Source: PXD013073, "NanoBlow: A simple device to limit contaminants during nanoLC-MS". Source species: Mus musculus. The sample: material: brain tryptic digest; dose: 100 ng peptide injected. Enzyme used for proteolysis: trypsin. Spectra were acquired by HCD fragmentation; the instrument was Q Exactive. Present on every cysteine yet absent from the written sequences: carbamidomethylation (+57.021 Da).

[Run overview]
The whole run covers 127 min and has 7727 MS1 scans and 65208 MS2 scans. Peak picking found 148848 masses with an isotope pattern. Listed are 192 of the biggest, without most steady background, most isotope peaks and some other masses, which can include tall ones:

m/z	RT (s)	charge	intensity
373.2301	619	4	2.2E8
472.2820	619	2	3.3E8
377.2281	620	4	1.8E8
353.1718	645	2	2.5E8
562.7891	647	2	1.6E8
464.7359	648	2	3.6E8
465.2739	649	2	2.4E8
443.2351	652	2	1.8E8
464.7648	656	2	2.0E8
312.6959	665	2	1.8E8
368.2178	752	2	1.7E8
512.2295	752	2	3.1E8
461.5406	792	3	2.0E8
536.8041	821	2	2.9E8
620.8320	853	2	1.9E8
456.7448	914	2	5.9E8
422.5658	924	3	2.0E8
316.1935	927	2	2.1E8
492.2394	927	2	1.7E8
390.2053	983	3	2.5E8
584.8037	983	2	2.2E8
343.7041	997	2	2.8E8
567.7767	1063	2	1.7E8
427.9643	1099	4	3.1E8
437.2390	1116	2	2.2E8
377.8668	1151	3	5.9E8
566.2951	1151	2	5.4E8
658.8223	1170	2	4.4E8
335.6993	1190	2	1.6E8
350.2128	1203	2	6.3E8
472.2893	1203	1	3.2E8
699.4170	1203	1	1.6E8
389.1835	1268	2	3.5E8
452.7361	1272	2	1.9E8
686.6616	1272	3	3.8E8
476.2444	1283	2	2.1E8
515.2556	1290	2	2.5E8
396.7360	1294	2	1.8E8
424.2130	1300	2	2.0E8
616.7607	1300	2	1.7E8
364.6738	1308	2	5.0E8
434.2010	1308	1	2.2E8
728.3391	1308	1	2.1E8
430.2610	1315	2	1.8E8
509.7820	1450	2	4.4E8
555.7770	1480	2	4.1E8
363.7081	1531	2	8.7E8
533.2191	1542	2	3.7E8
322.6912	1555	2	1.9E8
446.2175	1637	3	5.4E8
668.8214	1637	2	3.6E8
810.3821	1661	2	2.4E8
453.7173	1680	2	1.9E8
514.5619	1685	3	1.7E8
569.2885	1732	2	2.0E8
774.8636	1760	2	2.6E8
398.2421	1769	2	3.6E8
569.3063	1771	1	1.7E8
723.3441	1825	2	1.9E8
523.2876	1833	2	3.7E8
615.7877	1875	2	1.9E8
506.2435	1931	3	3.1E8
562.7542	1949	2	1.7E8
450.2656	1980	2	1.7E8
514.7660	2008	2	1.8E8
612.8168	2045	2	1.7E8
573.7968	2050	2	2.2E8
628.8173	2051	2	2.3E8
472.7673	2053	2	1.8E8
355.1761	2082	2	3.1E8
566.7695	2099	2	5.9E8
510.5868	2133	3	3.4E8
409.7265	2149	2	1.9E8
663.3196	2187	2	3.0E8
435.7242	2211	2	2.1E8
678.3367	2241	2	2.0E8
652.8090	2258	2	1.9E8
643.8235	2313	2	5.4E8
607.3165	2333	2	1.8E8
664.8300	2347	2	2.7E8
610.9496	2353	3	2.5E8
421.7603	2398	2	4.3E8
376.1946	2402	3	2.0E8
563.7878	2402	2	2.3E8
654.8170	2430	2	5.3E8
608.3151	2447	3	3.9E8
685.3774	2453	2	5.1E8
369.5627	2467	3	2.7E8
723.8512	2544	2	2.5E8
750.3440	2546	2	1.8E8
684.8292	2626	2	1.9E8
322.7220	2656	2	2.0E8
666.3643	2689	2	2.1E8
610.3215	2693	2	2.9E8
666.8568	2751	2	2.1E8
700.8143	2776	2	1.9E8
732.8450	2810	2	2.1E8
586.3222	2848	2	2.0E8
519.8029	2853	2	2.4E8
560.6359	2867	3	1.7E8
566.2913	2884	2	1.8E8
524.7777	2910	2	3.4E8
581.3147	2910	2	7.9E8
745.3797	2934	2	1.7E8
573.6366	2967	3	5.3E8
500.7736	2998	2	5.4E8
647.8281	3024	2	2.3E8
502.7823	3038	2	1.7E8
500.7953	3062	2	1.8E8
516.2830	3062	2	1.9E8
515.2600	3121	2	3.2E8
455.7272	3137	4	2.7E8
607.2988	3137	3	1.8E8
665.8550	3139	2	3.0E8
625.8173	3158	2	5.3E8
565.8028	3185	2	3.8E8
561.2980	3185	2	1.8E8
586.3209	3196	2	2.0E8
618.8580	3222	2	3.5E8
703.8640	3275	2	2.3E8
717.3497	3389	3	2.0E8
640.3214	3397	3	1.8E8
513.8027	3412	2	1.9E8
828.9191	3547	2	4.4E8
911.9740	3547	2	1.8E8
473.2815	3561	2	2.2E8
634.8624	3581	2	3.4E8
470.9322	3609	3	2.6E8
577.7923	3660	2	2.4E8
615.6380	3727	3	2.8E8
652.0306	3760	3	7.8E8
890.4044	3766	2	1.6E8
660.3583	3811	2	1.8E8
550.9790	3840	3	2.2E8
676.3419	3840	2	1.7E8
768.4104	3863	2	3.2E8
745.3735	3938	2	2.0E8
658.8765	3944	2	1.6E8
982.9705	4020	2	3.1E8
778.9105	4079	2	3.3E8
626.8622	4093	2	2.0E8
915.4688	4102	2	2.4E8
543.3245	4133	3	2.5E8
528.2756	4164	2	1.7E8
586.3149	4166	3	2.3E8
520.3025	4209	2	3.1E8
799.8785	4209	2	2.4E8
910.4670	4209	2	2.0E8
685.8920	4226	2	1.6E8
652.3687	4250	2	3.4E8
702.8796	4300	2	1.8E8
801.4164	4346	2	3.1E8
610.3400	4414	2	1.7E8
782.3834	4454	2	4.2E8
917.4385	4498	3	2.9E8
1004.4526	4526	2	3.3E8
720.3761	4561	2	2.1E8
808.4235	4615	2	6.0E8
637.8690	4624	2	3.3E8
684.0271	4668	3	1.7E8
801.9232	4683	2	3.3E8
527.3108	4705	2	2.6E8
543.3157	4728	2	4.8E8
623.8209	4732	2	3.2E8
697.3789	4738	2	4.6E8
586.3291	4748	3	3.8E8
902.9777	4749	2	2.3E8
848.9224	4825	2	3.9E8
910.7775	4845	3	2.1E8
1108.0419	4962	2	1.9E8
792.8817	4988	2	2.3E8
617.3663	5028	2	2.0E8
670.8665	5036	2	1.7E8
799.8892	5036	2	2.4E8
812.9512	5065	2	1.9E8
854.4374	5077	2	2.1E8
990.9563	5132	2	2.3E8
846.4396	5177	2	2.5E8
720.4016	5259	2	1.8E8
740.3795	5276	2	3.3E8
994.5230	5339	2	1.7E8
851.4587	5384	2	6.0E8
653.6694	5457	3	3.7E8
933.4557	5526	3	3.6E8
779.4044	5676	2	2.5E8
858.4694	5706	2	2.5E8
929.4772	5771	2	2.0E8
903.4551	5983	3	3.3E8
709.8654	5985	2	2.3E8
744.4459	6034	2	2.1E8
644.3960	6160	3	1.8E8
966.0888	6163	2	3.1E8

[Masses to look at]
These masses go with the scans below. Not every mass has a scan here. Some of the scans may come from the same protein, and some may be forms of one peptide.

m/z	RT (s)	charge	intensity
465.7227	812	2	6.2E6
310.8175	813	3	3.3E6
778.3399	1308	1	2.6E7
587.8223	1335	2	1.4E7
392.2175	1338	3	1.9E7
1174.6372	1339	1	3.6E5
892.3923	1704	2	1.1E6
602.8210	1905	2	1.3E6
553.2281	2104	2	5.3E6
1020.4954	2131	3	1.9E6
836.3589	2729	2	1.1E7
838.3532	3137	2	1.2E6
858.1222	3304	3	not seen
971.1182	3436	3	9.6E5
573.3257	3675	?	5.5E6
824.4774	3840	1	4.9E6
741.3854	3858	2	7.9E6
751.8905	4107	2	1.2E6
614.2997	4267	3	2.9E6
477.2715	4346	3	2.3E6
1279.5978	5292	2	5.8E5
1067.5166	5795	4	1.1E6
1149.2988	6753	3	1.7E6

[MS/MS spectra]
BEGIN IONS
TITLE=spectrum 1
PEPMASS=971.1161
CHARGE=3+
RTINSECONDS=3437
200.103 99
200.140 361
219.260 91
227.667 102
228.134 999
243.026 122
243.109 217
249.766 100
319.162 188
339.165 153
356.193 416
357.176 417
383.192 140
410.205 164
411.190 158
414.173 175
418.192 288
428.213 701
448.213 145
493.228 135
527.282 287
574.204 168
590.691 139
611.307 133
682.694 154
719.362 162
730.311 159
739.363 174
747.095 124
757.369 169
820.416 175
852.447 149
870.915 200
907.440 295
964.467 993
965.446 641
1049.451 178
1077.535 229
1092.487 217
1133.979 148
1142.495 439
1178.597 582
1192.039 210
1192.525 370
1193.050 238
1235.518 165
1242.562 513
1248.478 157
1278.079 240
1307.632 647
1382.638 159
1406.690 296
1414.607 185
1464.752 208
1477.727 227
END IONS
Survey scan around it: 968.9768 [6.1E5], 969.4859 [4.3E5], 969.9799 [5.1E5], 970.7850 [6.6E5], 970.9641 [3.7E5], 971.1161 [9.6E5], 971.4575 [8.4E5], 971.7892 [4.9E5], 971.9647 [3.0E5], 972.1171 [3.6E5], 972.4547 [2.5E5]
Ranked matches:
#1 DN(deam)CSEGQNVTVTKAALEEGSVLSCWR | 0.30
#2 DNCSEGQNVTVTKAALEEGSVLSCWR via the M+1 peak | 0.15
#3 DNCSEGQN(deam)VTVTKAALEEGSVLSCWR | 0.15
Either deamidation, or the instrument picked a heavier isotope.
Source protein: tRNA wybutosine-synthesizing protein 4 (Lcmt2, Q8BYR1), if the peptide is right
Peak assignments (best match): 964.467 is y8 | 965.446 is precursor-NH3 3+ | 1406.690 is y12 | 907.440 is y7 | 1477.727 is y13 | 820.416 is y6 | 739.363 is y13 2+

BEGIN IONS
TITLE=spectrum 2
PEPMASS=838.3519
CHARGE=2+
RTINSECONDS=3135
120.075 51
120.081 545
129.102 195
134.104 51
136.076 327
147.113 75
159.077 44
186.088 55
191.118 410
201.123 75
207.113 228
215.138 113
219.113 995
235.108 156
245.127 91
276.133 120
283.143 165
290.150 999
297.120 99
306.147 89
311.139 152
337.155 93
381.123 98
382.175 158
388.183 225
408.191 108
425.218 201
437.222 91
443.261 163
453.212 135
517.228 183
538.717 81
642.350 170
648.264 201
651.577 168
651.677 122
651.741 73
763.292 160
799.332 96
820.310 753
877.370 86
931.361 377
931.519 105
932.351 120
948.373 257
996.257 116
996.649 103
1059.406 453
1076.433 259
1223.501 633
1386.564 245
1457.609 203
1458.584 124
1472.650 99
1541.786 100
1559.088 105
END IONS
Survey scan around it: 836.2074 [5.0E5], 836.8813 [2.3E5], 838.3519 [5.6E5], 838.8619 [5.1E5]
Ranked matches:
#1 FAAYFQQGDMESN(-nh3)GK | 0.70
Source protein: Glucose-6-phosphate isomerase (Gpi, P06745), if the peptide is right
Peak assignments: 290.150 is b3 | 219.113 is b2 | 820.310 is y8 | 1223.501 is y11 | 120.081 is Imm-F | 1059.406 is y10-NH3 | 191.118 is a2 | 136.076 is Imm-Y | 1076.433 is y10 | 948.373 is y9 | 1386.564 is y12 | 207.113 is int. AY-CO | 388.183 is y4 | 1457.609 is y13 | 648.264 is y6 | 425.218 is a4 | 129.102 is y1-H2O | 517.228 is y5 | 283.143 is int. YF-CO | 763.292 is y7 | 382.175 is int. AYF | 235.108 is int. AY | 311.139 is int. YF | 453.212 is b4 | 276.133 is int. FQ | 306.147 is int. AAY | 538.717 is y10 2+ | 147.113 is y1 | 186.088 is int. QG

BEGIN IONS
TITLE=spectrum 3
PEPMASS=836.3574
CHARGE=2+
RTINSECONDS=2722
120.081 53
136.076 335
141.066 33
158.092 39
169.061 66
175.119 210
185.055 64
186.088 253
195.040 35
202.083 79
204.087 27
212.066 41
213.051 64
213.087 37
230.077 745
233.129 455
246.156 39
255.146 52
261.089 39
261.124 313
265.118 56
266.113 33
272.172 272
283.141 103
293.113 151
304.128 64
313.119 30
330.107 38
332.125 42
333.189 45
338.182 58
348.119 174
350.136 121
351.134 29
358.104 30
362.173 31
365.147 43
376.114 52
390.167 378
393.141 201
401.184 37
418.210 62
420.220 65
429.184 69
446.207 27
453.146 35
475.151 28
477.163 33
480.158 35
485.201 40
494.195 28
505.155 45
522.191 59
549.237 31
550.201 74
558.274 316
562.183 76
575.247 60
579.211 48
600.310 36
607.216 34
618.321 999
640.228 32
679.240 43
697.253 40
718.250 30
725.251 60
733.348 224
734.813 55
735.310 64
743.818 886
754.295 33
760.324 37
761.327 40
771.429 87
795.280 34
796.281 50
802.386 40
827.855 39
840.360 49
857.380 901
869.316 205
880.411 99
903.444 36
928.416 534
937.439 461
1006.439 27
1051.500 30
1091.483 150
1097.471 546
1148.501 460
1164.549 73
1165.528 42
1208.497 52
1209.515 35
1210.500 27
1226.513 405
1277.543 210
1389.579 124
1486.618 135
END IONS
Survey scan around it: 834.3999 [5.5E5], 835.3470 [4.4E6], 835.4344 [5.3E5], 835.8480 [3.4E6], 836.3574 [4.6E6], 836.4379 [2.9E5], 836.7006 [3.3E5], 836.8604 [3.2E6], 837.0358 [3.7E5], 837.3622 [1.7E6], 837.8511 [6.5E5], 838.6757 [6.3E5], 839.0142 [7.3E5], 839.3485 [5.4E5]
Ranked matches:
#1 ANPYECGFDPTSSAR | 0.99
Source protein: NADH-ubiquinone oxidoreductase chain 3 (mt-Nd3, P03899)
Peak assignments: 618.321 is y6 | 743.818 is y13 2+ | 1097.471 is y10 | 937.439 is y9 | 233.129 is int. PY-CO | 1226.513 is y11 | 390.167 is int. PYE | 136.076 is Imm-Y | 261.124 is int. PY | 186.088 is b2 | 733.348 is y7 | 175.119 is y1 | 293.113 is int. YE | 1486.618 is y13 | 1389.579 is y12 | 283.141 is b3 | 880.411 is y8 | 550.201 is int. PYEC | 169.061 is b2-NH3 | 420.220 is y4 | 735.310 is y13-NH3 2+ | 418.210 is a4 | 575.247 is b5 | 265.118 is int. YE-CO | 734.813 is y13-H2O 2+ | 120.081 is Imm-F | 255.146 is a3 | 1208.497 is y11-H2O | 333.189 is y3 | 246.156 is y2 | 158.092 is a2 | 213.087 is int. DP | 600.310 is y6-H2O | 453.146 is int. YEC | 480.158 is int. CGFD | 607.216 is int. PYECG | 266.113 is b3-NH3 | 549.237 is y10 2+ | 718.250 is b6-NH3 | 446.207 is b4
Further peaks fit a co-eluting peptide: DNYEGYAPSDGYYR/2 at m/z 835.34, with 230.077 is b2 | 338.182 is y2 | 393.141 is b3 | 760.324 is y6 | 857.380 is y7 | 928.416 is y8 | 1091.483 is y9 | 1148.501 is y10 | 1277.543 is y11

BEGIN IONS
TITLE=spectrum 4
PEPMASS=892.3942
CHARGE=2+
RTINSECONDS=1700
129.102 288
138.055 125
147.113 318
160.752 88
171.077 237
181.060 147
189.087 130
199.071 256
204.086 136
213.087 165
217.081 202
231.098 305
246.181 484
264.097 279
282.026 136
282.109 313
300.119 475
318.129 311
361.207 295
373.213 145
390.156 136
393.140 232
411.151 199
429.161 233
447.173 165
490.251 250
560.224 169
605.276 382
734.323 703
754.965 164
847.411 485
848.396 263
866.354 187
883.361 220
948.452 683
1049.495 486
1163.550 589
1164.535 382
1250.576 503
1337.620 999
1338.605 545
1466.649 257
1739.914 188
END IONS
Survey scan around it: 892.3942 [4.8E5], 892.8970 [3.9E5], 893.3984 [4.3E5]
Ranked matches:
#1 ESTESSNTTIEDEDVK | 0.99
Source protein: Calcium/calmodulin-dependent protein kinase type II subunit delta (Camk2d, Q6PHZ2)
Peak assignments: 1337.620 is y12 | 734.323 is y6 | 948.452 is y8 | 1163.550 is y10 | 1250.576 is y11 | 1049.495 is y9 | 847.411 is y7 | 246.181 is y2 | 300.119 is b3-H2O | 605.276 is y5 | 147.113 is y1 | 318.129 is b3 | 231.098 is int. TE | 361.207 is y3 | 129.102 is y1-H2O | 1466.649 is y13 | 199.071 is b2-H2O | 490.251 is y4 | 429.161 is b4-H2O | 217.081 is b2 | 447.173 is b4 | 213.087 is int. TE-H2O | 189.087 is a2

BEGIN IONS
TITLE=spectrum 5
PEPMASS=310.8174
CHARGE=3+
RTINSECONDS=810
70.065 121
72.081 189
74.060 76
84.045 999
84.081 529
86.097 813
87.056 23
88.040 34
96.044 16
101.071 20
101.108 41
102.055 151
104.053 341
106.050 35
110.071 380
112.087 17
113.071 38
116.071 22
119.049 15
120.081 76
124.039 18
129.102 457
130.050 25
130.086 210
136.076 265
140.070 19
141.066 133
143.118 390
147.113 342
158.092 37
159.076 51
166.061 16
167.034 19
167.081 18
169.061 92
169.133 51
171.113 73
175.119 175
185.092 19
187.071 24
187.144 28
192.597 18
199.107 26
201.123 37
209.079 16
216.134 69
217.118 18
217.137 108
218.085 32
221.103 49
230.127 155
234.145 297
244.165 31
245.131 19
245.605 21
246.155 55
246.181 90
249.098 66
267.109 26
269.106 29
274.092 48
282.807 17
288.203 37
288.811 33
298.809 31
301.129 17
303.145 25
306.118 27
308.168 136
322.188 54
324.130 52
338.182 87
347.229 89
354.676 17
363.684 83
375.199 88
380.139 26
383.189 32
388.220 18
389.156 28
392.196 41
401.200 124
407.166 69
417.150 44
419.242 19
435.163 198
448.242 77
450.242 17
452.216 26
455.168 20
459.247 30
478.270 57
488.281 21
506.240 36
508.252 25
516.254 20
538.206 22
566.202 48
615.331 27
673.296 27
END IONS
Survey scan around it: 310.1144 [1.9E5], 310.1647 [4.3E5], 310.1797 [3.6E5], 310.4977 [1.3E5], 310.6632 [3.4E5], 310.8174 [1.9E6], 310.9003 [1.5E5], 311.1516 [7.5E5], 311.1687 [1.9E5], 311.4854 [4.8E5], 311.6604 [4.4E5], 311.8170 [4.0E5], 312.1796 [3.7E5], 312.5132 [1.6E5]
Ranked matches:
#1 EGEHMLSK | 0.99
Source protein: Synaptojanin-1 (Synj1, Q8CHC4)
Peak assignments: 84.045 is Imm-E-H2O | 86.097 is Imm-L/I | 84.081 is Imm-K-NH3 | 129.102 is y1-H2O | 110.071 is Imm-H | 147.113 is y1 | 104.053 is Imm-M | 234.145 is y2 | 130.086 is y1-NH3 | 435.163 is b4-H2O | 102.055 is a1 | 308.168 is y5 2+ | 401.200 is y7 2+ | 169.061 is b2-H2O | 347.229 is y3 | 363.684 is y6-H2O 2+ | 74.060 is y1 2+ | 216.134 is y2-H2O | 478.270 is y4 | 324.130 is int. GEH | 159.076 is a2 | 566.202 is b5-H2O | 101.108 is Imm-K | 392.196 is y7-H2O 2+ | 218.085 is b4-H2O 2+ | 615.331 is y5 | 306.118 is int. GEH-H2O | 187.071 is b2 | 455.168 is int. GEHM | 217.118 is y2-NH3

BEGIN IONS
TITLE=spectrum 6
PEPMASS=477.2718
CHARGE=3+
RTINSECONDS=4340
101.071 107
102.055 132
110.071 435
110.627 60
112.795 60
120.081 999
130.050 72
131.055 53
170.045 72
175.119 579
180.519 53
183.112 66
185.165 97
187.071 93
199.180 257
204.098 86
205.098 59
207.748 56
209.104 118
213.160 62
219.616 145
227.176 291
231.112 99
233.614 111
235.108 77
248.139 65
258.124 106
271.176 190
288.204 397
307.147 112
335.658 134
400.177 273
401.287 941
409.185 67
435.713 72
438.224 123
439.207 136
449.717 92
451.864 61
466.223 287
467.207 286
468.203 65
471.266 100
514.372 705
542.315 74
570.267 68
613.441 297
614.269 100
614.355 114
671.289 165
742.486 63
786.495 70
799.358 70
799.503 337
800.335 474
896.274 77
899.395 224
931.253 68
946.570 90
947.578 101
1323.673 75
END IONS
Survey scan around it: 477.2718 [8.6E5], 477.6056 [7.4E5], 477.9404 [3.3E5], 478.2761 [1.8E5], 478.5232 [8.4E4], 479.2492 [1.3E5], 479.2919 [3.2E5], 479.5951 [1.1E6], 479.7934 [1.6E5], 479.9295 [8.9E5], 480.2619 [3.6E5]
Ranked matches:
#1 QFAHFGEVILIR | 0.99
Source protein: Synaptojanin-1 (Synj1, Q8CHC4)
Peak assignments: 120.081 is Imm-F | 401.287 is y3 | 514.372 is y4 | 175.119 is y1 | 800.335 is b7-NH3 | 110.071 is Imm-H | 288.204 is y2 | 799.503 is y7 | 613.441 is y5 | 227.176 is int. IL | 466.223 is b4-H2O | 467.207 is b4-NH3 | 400.177 is b7-H2O 2+ | 199.180 is int. IL-CO | 899.395 is b8-NH3 | 271.176 is y2-NH3 | 671.289 is b6-NH3 | 335.658 is b6-H2O 2+ | 102.055 is Imm-E | 209.104 is int. AH | 307.147 is b5-H2O 2+ | 233.614 is b4-H2O 2+ | 101.071 is a1 | 258.124 is b2-H2O | 947.578 is y8 iso1 | 614.269 is b5-NH3 | 471.266 is precursor-H2O 3+ | 185.165 is int. VI-CO | 187.071 is int. GE | 449.717 is b8-H2O 2+ | 946.570 is y8 | 542.315 is y9 2+ | 799.358 is b7-H2O | 409.185 is b7 2+ | 248.139 is a2 | 742.486 is y6 | 213.160 is int. VI | 205.098 is int. FG

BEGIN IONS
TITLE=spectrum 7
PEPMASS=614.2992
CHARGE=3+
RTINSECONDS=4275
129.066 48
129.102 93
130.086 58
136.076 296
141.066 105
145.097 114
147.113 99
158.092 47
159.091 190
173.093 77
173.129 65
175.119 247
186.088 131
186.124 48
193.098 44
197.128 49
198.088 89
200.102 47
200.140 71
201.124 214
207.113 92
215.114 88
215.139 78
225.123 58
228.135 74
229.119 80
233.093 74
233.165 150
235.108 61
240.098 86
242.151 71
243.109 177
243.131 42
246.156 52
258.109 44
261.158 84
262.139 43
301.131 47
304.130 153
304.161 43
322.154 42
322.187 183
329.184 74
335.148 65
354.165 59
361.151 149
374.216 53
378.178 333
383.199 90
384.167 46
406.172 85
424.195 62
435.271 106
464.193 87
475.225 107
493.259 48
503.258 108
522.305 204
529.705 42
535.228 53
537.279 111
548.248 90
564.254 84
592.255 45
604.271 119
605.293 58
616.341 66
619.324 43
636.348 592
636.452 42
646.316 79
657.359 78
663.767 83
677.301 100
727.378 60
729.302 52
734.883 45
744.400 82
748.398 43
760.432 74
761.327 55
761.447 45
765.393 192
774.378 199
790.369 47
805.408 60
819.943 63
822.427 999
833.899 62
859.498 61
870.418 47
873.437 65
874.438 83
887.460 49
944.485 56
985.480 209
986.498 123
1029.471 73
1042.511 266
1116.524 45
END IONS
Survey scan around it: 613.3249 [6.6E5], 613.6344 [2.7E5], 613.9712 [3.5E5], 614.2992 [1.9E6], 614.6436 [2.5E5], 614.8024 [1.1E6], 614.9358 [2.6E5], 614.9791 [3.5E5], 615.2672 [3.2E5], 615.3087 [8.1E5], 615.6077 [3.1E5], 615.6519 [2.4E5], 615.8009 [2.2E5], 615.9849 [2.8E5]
Ranked matches:
#1 HSQALVEMAEQLEQAR via the M+1 peak | 0.85
Source protein: Myosin-14 (Myh14, Q6URW6)
Peak assignments: 636.348 is b6 | 175.119 is y1 | 765.393 is b7 | 604.271 is b11-NH3 2+ | 537.279 is b5 | 503.258 is y4 | 383.199 is b7 2+ | 874.438 is y7 iso1 | 744.400 is y6 | 616.341 is y5 | 335.148 is b3-H2O | 873.437 is y7 | 424.195 is b4 | 727.378 is y6-NH3 | 944.485 is y8 | 374.216 is y3 | 246.156 is y2 | 158.092 is y1-NH3 | 619.324 is b6-NH3

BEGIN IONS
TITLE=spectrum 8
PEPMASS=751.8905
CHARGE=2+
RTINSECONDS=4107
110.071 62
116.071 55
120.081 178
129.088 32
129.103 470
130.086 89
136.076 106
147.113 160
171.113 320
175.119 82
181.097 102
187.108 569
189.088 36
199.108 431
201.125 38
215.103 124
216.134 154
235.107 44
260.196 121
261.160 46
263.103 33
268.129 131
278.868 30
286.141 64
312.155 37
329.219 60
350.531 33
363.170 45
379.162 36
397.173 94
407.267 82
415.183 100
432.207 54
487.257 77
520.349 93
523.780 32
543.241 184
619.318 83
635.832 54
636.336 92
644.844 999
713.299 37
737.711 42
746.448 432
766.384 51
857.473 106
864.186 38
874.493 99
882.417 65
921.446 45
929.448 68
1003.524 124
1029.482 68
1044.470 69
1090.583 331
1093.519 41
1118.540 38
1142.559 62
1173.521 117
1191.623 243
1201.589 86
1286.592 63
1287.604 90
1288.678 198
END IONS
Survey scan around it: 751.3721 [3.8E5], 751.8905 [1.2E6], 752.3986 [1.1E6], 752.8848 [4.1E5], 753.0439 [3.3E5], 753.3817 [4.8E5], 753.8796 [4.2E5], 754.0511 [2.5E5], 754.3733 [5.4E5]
Ranked matches:
#1 DVPTSEQPELFLK | 0.99
Source protein: Serine/threonine-protein phosphatase 2A 56 kDa regulatory subunit epsilon isoform (Ppp2r5e, Q61151)
Peak assignments: 644.844 is y11 2+ | 187.108 is a2 | 129.103 is y1-H2O | 746.448 is y6 | 199.108 is int. PT | 1090.583 is y9 | 171.113 is int. PT-CO | 1191.623 is y10 | 1288.678 is y11 | 543.241 is int. PTSEQ | 120.081 is Imm-F | 147.113 is y1 | 268.129 is int. PTS-H2O | 215.103 is b2 | 260.196 is y2 | 857.473 is y7-NH3 | 181.097 is int. PT-H2O | 415.183 is int. PTSE | 874.493 is y7 | 520.349 is y4 | 636.336 is y11-NH3 2+ | 130.086 is y1-NH3 | 407.267 is y3 | 487.257 is int. PELF | 286.141 is int. PTS | 635.832 is y11-H2O 2+ | 261.160 is int. LF | 312.155 is b3 | 189.088 is int. TS

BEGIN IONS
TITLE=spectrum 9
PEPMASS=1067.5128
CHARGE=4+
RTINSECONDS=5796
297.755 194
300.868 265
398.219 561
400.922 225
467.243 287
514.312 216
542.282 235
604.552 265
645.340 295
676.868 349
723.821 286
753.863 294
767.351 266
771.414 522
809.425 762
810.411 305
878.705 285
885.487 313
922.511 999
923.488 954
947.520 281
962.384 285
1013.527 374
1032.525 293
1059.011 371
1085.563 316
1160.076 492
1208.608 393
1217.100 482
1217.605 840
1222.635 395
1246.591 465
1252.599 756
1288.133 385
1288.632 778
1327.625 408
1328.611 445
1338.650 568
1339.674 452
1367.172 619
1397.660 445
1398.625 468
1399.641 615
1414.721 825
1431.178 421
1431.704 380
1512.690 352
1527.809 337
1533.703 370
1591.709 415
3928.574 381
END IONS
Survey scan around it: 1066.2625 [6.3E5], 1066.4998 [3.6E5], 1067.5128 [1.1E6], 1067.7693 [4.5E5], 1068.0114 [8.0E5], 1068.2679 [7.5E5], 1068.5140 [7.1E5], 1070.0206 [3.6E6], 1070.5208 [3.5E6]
Ranked matches:
#1 IHFISPNIYCCGAGTAADTDMTTQLISSNLELHSLTTGR via the M+1 peak | 0.80
Source protein: Proteasome subunit beta type-7 (Psmb7, P70195), if the peptide is right
Peak assignments: 922.511 is b8 | 1217.605 is y22 2+ iso1 | 1414.721 is y13 | 1288.632 is y24 2+ iso1 | 809.425 is b7 | 1252.599 is y23 2+ | 1367.172 is y26 2+ | 1338.650 is y25 2+ | 398.219 is b3 | 771.414 is y7 | 1217.100 is y22 2+ | 1431.178 is y28 2+ | 1222.635 is y11-H2O | 1208.608 is y22-NH3 2+ | 1288.133 is y24 2+ | 1013.527 is y9 | 1533.703 is b13 | 1527.809 is y14 | 1085.563 is b9 | 767.351 is b13 2+

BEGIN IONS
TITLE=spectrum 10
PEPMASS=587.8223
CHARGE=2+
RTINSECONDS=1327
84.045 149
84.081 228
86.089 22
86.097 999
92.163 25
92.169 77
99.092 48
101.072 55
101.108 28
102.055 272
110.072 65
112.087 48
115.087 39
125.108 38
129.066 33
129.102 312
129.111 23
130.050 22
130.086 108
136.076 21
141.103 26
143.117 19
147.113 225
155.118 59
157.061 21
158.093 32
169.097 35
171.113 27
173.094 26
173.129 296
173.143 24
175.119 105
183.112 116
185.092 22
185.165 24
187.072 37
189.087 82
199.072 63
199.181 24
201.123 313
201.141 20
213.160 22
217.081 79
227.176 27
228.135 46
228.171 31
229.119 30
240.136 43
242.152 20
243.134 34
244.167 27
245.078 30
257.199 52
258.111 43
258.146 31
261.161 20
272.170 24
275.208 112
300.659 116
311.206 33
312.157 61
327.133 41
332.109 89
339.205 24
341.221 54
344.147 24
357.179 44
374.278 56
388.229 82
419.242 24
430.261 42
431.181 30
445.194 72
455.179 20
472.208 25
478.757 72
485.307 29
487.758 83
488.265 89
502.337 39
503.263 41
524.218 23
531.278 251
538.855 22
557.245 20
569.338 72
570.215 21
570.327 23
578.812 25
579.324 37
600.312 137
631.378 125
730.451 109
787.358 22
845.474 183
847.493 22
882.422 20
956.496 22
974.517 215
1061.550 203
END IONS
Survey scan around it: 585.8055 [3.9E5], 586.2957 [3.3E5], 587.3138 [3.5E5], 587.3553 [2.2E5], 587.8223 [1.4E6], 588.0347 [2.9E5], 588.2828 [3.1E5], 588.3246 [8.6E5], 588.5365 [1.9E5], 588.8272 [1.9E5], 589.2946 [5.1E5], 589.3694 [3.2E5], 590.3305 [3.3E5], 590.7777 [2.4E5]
Ranked matches:
#1 LSEDVEQVKK | 0.99
Source protein: Syntaxin-1B (Stx1b, P61264)
Peak assignments: 86.097 is Imm-L/I | 201.123 is b2 | 129.102 is y1-H2O | 173.129 is a2 | 102.055 is Imm-E | 531.278 is y9 2+ | 84.081 is Imm-K-NH3 | 147.113 is y1 | 974.517 is y8 | 1061.550 is y9 | 845.474 is y7 | 84.045 is Imm-E-H2O | 631.378 is y5 | 183.112 is b2-H2O | 275.208 is y2 | 730.451 is y6 | 130.086 is y1-NH3 | 332.109 is int. SED | 487.758 is y8 2+ | 189.087 is int. SE-CO | 217.081 is int. SE | 445.194 is b4 | 478.757 is y8-H2O 2+ | 199.072 is int. SE-H2O | 312.157 is b3-H2O | 374.278 is y3 | 101.072 is Imm-Q | 257.199 is y2-H2O | 228.135 is int. QV | 357.179 is int. VEQ | 258.111 is int. EQ | 502.337 is y4 | 228.171 is int. VK | 229.119 is int. VE | 245.078 is int. ED | 485.307 is y4-NH3 | 101.108 is Imm-K | 472.208 is int. DVEQ | 578.812 is precursor-H2O 2+ | 344.147 is int. EDV | 882.422 is b8-H2O

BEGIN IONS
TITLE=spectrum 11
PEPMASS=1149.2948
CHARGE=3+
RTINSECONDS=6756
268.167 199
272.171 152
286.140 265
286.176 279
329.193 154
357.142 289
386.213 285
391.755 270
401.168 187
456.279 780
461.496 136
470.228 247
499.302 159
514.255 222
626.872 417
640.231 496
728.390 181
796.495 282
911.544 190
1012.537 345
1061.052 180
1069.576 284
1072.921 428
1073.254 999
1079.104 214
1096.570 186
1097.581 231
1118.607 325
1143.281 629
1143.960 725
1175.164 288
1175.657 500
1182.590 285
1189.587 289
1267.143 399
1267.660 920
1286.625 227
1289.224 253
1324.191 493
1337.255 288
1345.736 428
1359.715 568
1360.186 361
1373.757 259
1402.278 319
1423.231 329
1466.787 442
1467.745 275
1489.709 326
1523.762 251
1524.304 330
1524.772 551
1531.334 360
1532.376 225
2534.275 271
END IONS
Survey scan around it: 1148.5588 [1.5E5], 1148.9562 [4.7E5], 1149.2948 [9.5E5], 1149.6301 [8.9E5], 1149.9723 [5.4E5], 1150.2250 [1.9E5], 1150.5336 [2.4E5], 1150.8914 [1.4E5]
Ranked matches:
#1 IDGVEQLNNILVIGMTNRPDLIDEALLRPGR via the M+1 peak | 0.75
#2 IDGVEQ(deam)LNNILVIGMTNRPDLIDEALLRPGR | 0.10
Either deamidation, or the instrument picked a heavier isotope.
Source protein: Vesicle-fusing ATPase (Nsf, P46460)
Peak assignments (best match): 1073.254 is y29 3+ iso1 | 1267.660 is b23 2+ | 456.279 is y8 2+ | 1143.281 is precursor-NH3 3+ | 1175.657 is y21 2+ iso1 | 1345.736 is y24 2+ | 1072.921 is y29 3+ | 626.872 is y11 2+ | 1012.537 is y18 2+ | 1118.607 is y20 2+ | 1402.278 is y25 2+ | 1175.164 is y21 2+ | 1337.255 is y24-NH3 2+ | 391.755 is y7 2+ | 286.140 is b3 | 1097.581 is b10 iso1 | 514.255 is b5 | 911.544 is y8 | 401.168 is int. DGVE | 1096.570 is b10 | 329.193 is y3

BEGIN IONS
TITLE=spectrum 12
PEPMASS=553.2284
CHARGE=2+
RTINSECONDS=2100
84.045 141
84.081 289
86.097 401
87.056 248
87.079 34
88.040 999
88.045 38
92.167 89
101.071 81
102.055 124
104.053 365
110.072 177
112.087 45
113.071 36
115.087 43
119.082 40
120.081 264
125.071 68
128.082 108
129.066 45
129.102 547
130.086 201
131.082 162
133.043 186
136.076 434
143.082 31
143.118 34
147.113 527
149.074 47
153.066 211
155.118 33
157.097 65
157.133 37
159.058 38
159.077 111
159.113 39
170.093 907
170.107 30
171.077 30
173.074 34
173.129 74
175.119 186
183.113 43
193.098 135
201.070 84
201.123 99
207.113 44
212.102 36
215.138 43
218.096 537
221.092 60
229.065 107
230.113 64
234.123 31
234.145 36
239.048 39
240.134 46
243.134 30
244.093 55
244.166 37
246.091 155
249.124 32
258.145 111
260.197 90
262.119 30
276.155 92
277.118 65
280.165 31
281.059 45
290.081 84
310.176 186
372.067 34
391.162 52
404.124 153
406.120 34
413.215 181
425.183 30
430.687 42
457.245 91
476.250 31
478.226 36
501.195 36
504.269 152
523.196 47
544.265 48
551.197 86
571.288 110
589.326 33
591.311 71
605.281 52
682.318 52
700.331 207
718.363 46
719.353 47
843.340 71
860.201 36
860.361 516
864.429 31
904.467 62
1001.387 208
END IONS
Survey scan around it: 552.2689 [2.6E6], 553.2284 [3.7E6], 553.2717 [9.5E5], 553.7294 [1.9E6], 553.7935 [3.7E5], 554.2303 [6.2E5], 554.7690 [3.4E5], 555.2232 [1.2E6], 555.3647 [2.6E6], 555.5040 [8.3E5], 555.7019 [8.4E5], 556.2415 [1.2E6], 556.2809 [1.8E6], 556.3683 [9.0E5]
Ranked matches:
#1 NMCENFYK | 0.99
Source protein: Synaptojanin-1 (Synj1, Q8CHC4)
Peak assignments: 129.102 is y1-H2O | 218.096 is a2 | 147.113 is y1 | 860.361 is y6 | 136.076 is Imm-Y | 104.053 is Imm-M | 84.081 is Imm-K-NH3 | 120.081 is Imm-F | 87.056 is a1 | 700.331 is y5 | 130.086 is y1-NH3 | 310.176 is y2 | 133.043 is Imm-C(cam) | 246.091 is b2 | 404.124 is int. CEN | 84.045 is Imm-E-H2O | 102.055 is Imm-E | 571.288 is y4 | 229.065 is b2-NH3 | 457.245 is y3 | 843.340 is y6-NH3 | 682.318 is y5-H2O | 391.162 is int. ENF | 430.687 is y6 2+ | 406.120 is b3 | 425.183 is int. NFY

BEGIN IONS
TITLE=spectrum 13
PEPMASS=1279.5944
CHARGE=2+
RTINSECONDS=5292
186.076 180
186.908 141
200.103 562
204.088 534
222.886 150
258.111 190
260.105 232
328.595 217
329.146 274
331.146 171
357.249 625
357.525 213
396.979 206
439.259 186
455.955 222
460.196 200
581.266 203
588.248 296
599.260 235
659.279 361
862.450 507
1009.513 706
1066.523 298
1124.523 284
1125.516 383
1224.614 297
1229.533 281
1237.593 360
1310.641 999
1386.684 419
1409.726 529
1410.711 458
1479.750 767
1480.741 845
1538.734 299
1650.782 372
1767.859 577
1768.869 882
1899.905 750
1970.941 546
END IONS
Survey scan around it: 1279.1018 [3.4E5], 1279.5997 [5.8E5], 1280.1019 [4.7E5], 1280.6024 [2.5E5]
Ranked matches:
#1 AQMQEAMTQEVSDVFSDTTTPIK via the M+1 peak | 0.60
#2 AQMQEAMTQ(deam)EVSDVFSDTTTPIK | 0.30
Either deamidation, or the instrument picked a heavier isotope.
Source protein: Vinculin (Vcl, Q64727)
Peak assignments (best match): 1310.641 is y12 | 1768.869 is y16 iso1 | 1009.513 is y9 | 357.249 is y3 | 1767.859 is y16 | 200.103 is b2 | 1409.726 is y13 | 862.450 is y8 | 659.279 is b6 | 1538.734 is y14 | 588.248 is b5 | 1229.533 is b11-H2O | 329.146 is int. QEA | 331.146 is b3

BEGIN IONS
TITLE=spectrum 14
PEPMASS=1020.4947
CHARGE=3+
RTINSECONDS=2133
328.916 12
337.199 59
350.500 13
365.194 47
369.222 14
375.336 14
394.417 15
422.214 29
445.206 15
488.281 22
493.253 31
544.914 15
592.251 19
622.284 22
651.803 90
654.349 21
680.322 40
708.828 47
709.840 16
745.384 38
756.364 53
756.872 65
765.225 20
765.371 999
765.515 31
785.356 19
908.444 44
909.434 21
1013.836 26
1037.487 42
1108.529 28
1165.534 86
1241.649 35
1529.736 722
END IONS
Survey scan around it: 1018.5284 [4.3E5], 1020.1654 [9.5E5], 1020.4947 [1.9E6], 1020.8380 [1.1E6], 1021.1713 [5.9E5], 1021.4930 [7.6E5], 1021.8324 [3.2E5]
Ranked matches: no reliable match

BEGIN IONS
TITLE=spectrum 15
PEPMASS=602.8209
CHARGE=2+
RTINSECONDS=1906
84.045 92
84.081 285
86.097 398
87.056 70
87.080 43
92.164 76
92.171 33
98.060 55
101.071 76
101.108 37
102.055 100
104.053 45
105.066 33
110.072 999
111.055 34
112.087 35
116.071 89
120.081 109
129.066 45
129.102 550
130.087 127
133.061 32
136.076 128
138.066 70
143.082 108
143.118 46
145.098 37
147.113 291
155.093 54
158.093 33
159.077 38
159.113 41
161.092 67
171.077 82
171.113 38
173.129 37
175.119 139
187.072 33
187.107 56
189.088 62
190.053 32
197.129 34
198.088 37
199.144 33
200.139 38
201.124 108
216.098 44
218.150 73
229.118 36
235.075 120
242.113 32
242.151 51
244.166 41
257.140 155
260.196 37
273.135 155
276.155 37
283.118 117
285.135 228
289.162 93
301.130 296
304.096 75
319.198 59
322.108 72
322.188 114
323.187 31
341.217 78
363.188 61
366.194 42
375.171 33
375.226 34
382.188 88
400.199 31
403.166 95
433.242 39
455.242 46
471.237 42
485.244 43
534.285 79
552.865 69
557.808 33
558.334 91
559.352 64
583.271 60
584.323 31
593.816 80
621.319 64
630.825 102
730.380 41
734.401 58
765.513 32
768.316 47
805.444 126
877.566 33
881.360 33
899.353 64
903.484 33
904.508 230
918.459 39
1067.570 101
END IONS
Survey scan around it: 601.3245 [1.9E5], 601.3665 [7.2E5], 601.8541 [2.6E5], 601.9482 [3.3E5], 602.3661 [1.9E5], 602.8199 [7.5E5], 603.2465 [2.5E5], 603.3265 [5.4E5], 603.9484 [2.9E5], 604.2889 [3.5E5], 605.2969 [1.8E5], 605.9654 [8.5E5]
Ranked matches: not identified

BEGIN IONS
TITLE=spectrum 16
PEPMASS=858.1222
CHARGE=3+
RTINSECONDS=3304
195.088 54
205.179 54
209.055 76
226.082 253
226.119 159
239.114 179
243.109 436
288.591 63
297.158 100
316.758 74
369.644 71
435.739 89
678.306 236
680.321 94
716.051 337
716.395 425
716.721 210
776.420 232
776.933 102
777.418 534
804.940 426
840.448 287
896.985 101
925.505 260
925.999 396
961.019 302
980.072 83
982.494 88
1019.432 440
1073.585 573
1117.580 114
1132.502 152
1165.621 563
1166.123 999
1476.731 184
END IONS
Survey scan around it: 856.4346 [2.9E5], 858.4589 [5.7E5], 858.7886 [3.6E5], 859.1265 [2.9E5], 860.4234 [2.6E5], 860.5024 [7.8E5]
Ranked matches:
#1 NQPSPQAGLAGPGPAGYGAARPTIPAR | 0.90
Source protein: Synaptojanin-1 (Synj1, Q8CHC4)
Peak assignments: 1166.123 is y25 2+ iso1 | 1073.585 is y23 2+ | 1165.621 is y25 2+ | 777.418 is y25 3+ | 243.109 is b2 | 804.940 is y17 2+ | 925.999 is y20 2+ iso1 | 961.019 is y21 2+ | 840.448 is y18 2+ | 925.505 is y20 2+ | 226.082 is b2-NH3 | 776.420 is y16 2+ | 226.119 is int. AGP | 896.985 is y19 2+ | 297.158 is int. PQA

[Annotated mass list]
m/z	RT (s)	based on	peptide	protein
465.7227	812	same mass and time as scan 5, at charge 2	EGEHMLSK	Synj1
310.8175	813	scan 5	EGEHMLSK	Synj1
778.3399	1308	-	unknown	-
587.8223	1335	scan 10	LSEDVEQVKK	Stx1b
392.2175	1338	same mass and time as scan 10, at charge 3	LSEDVEQVKK	Stx1b
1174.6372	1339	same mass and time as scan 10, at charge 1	LSEDVEQVKK	Stx1b
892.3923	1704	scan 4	ESTESSNTTIEDEDVK	Camk2d
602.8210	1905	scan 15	unknown	-
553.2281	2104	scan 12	NMCENFYK	Synj1
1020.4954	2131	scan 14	unknown	-
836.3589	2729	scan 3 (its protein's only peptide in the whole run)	ANPYECGFDPTSSAR	mt-Nd3 (rests on one peptide)
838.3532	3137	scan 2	FAAYFQQGDMESN(-nh3)GK (uncertain)	Gpi, if the peptide is right
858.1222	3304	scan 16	NQPSPQAGLAGPGPAGYGAARPTIPAR	Synj1
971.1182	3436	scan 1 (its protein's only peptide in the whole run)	DN(deam)CSEGQNVTVTKAALEEGSVLSCWR (only a guess)	Lcmt2, if the peptide is right (rests on one peptide)
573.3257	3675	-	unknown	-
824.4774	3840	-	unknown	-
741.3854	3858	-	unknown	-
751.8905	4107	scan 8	DVPTSEQPELFLK	Ppp2r5e
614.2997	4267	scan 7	HSQALVEMAEQLEQAR via the M+1 peak	Myh14
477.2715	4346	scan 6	QFAHFGEVILIR	Synj1
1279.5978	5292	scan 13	AQMQEAMTQEVSDVFSDTTTPIK via the M+1 peak (uncertain)	Vcl
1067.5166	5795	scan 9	IHFISPNIYCCGAGTAADTDMTTQLISSNLELHSLTTGR via the M+1 peak (uncertain)	Psmb7, if the peptide is right
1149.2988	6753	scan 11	IDGVEQLNNILVIGMTNRPDLIDEALLRPGR via the M+1 peak (uncertain)	Nsf

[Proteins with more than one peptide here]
- Scans 5, 6, 12 and 16: 4 peptides of Synaptojanin-1 (Synj1, Q8CHC4). These scans cover residues 306-313, 519-526, 921-932 and 1172-1198 of its 1574 residues.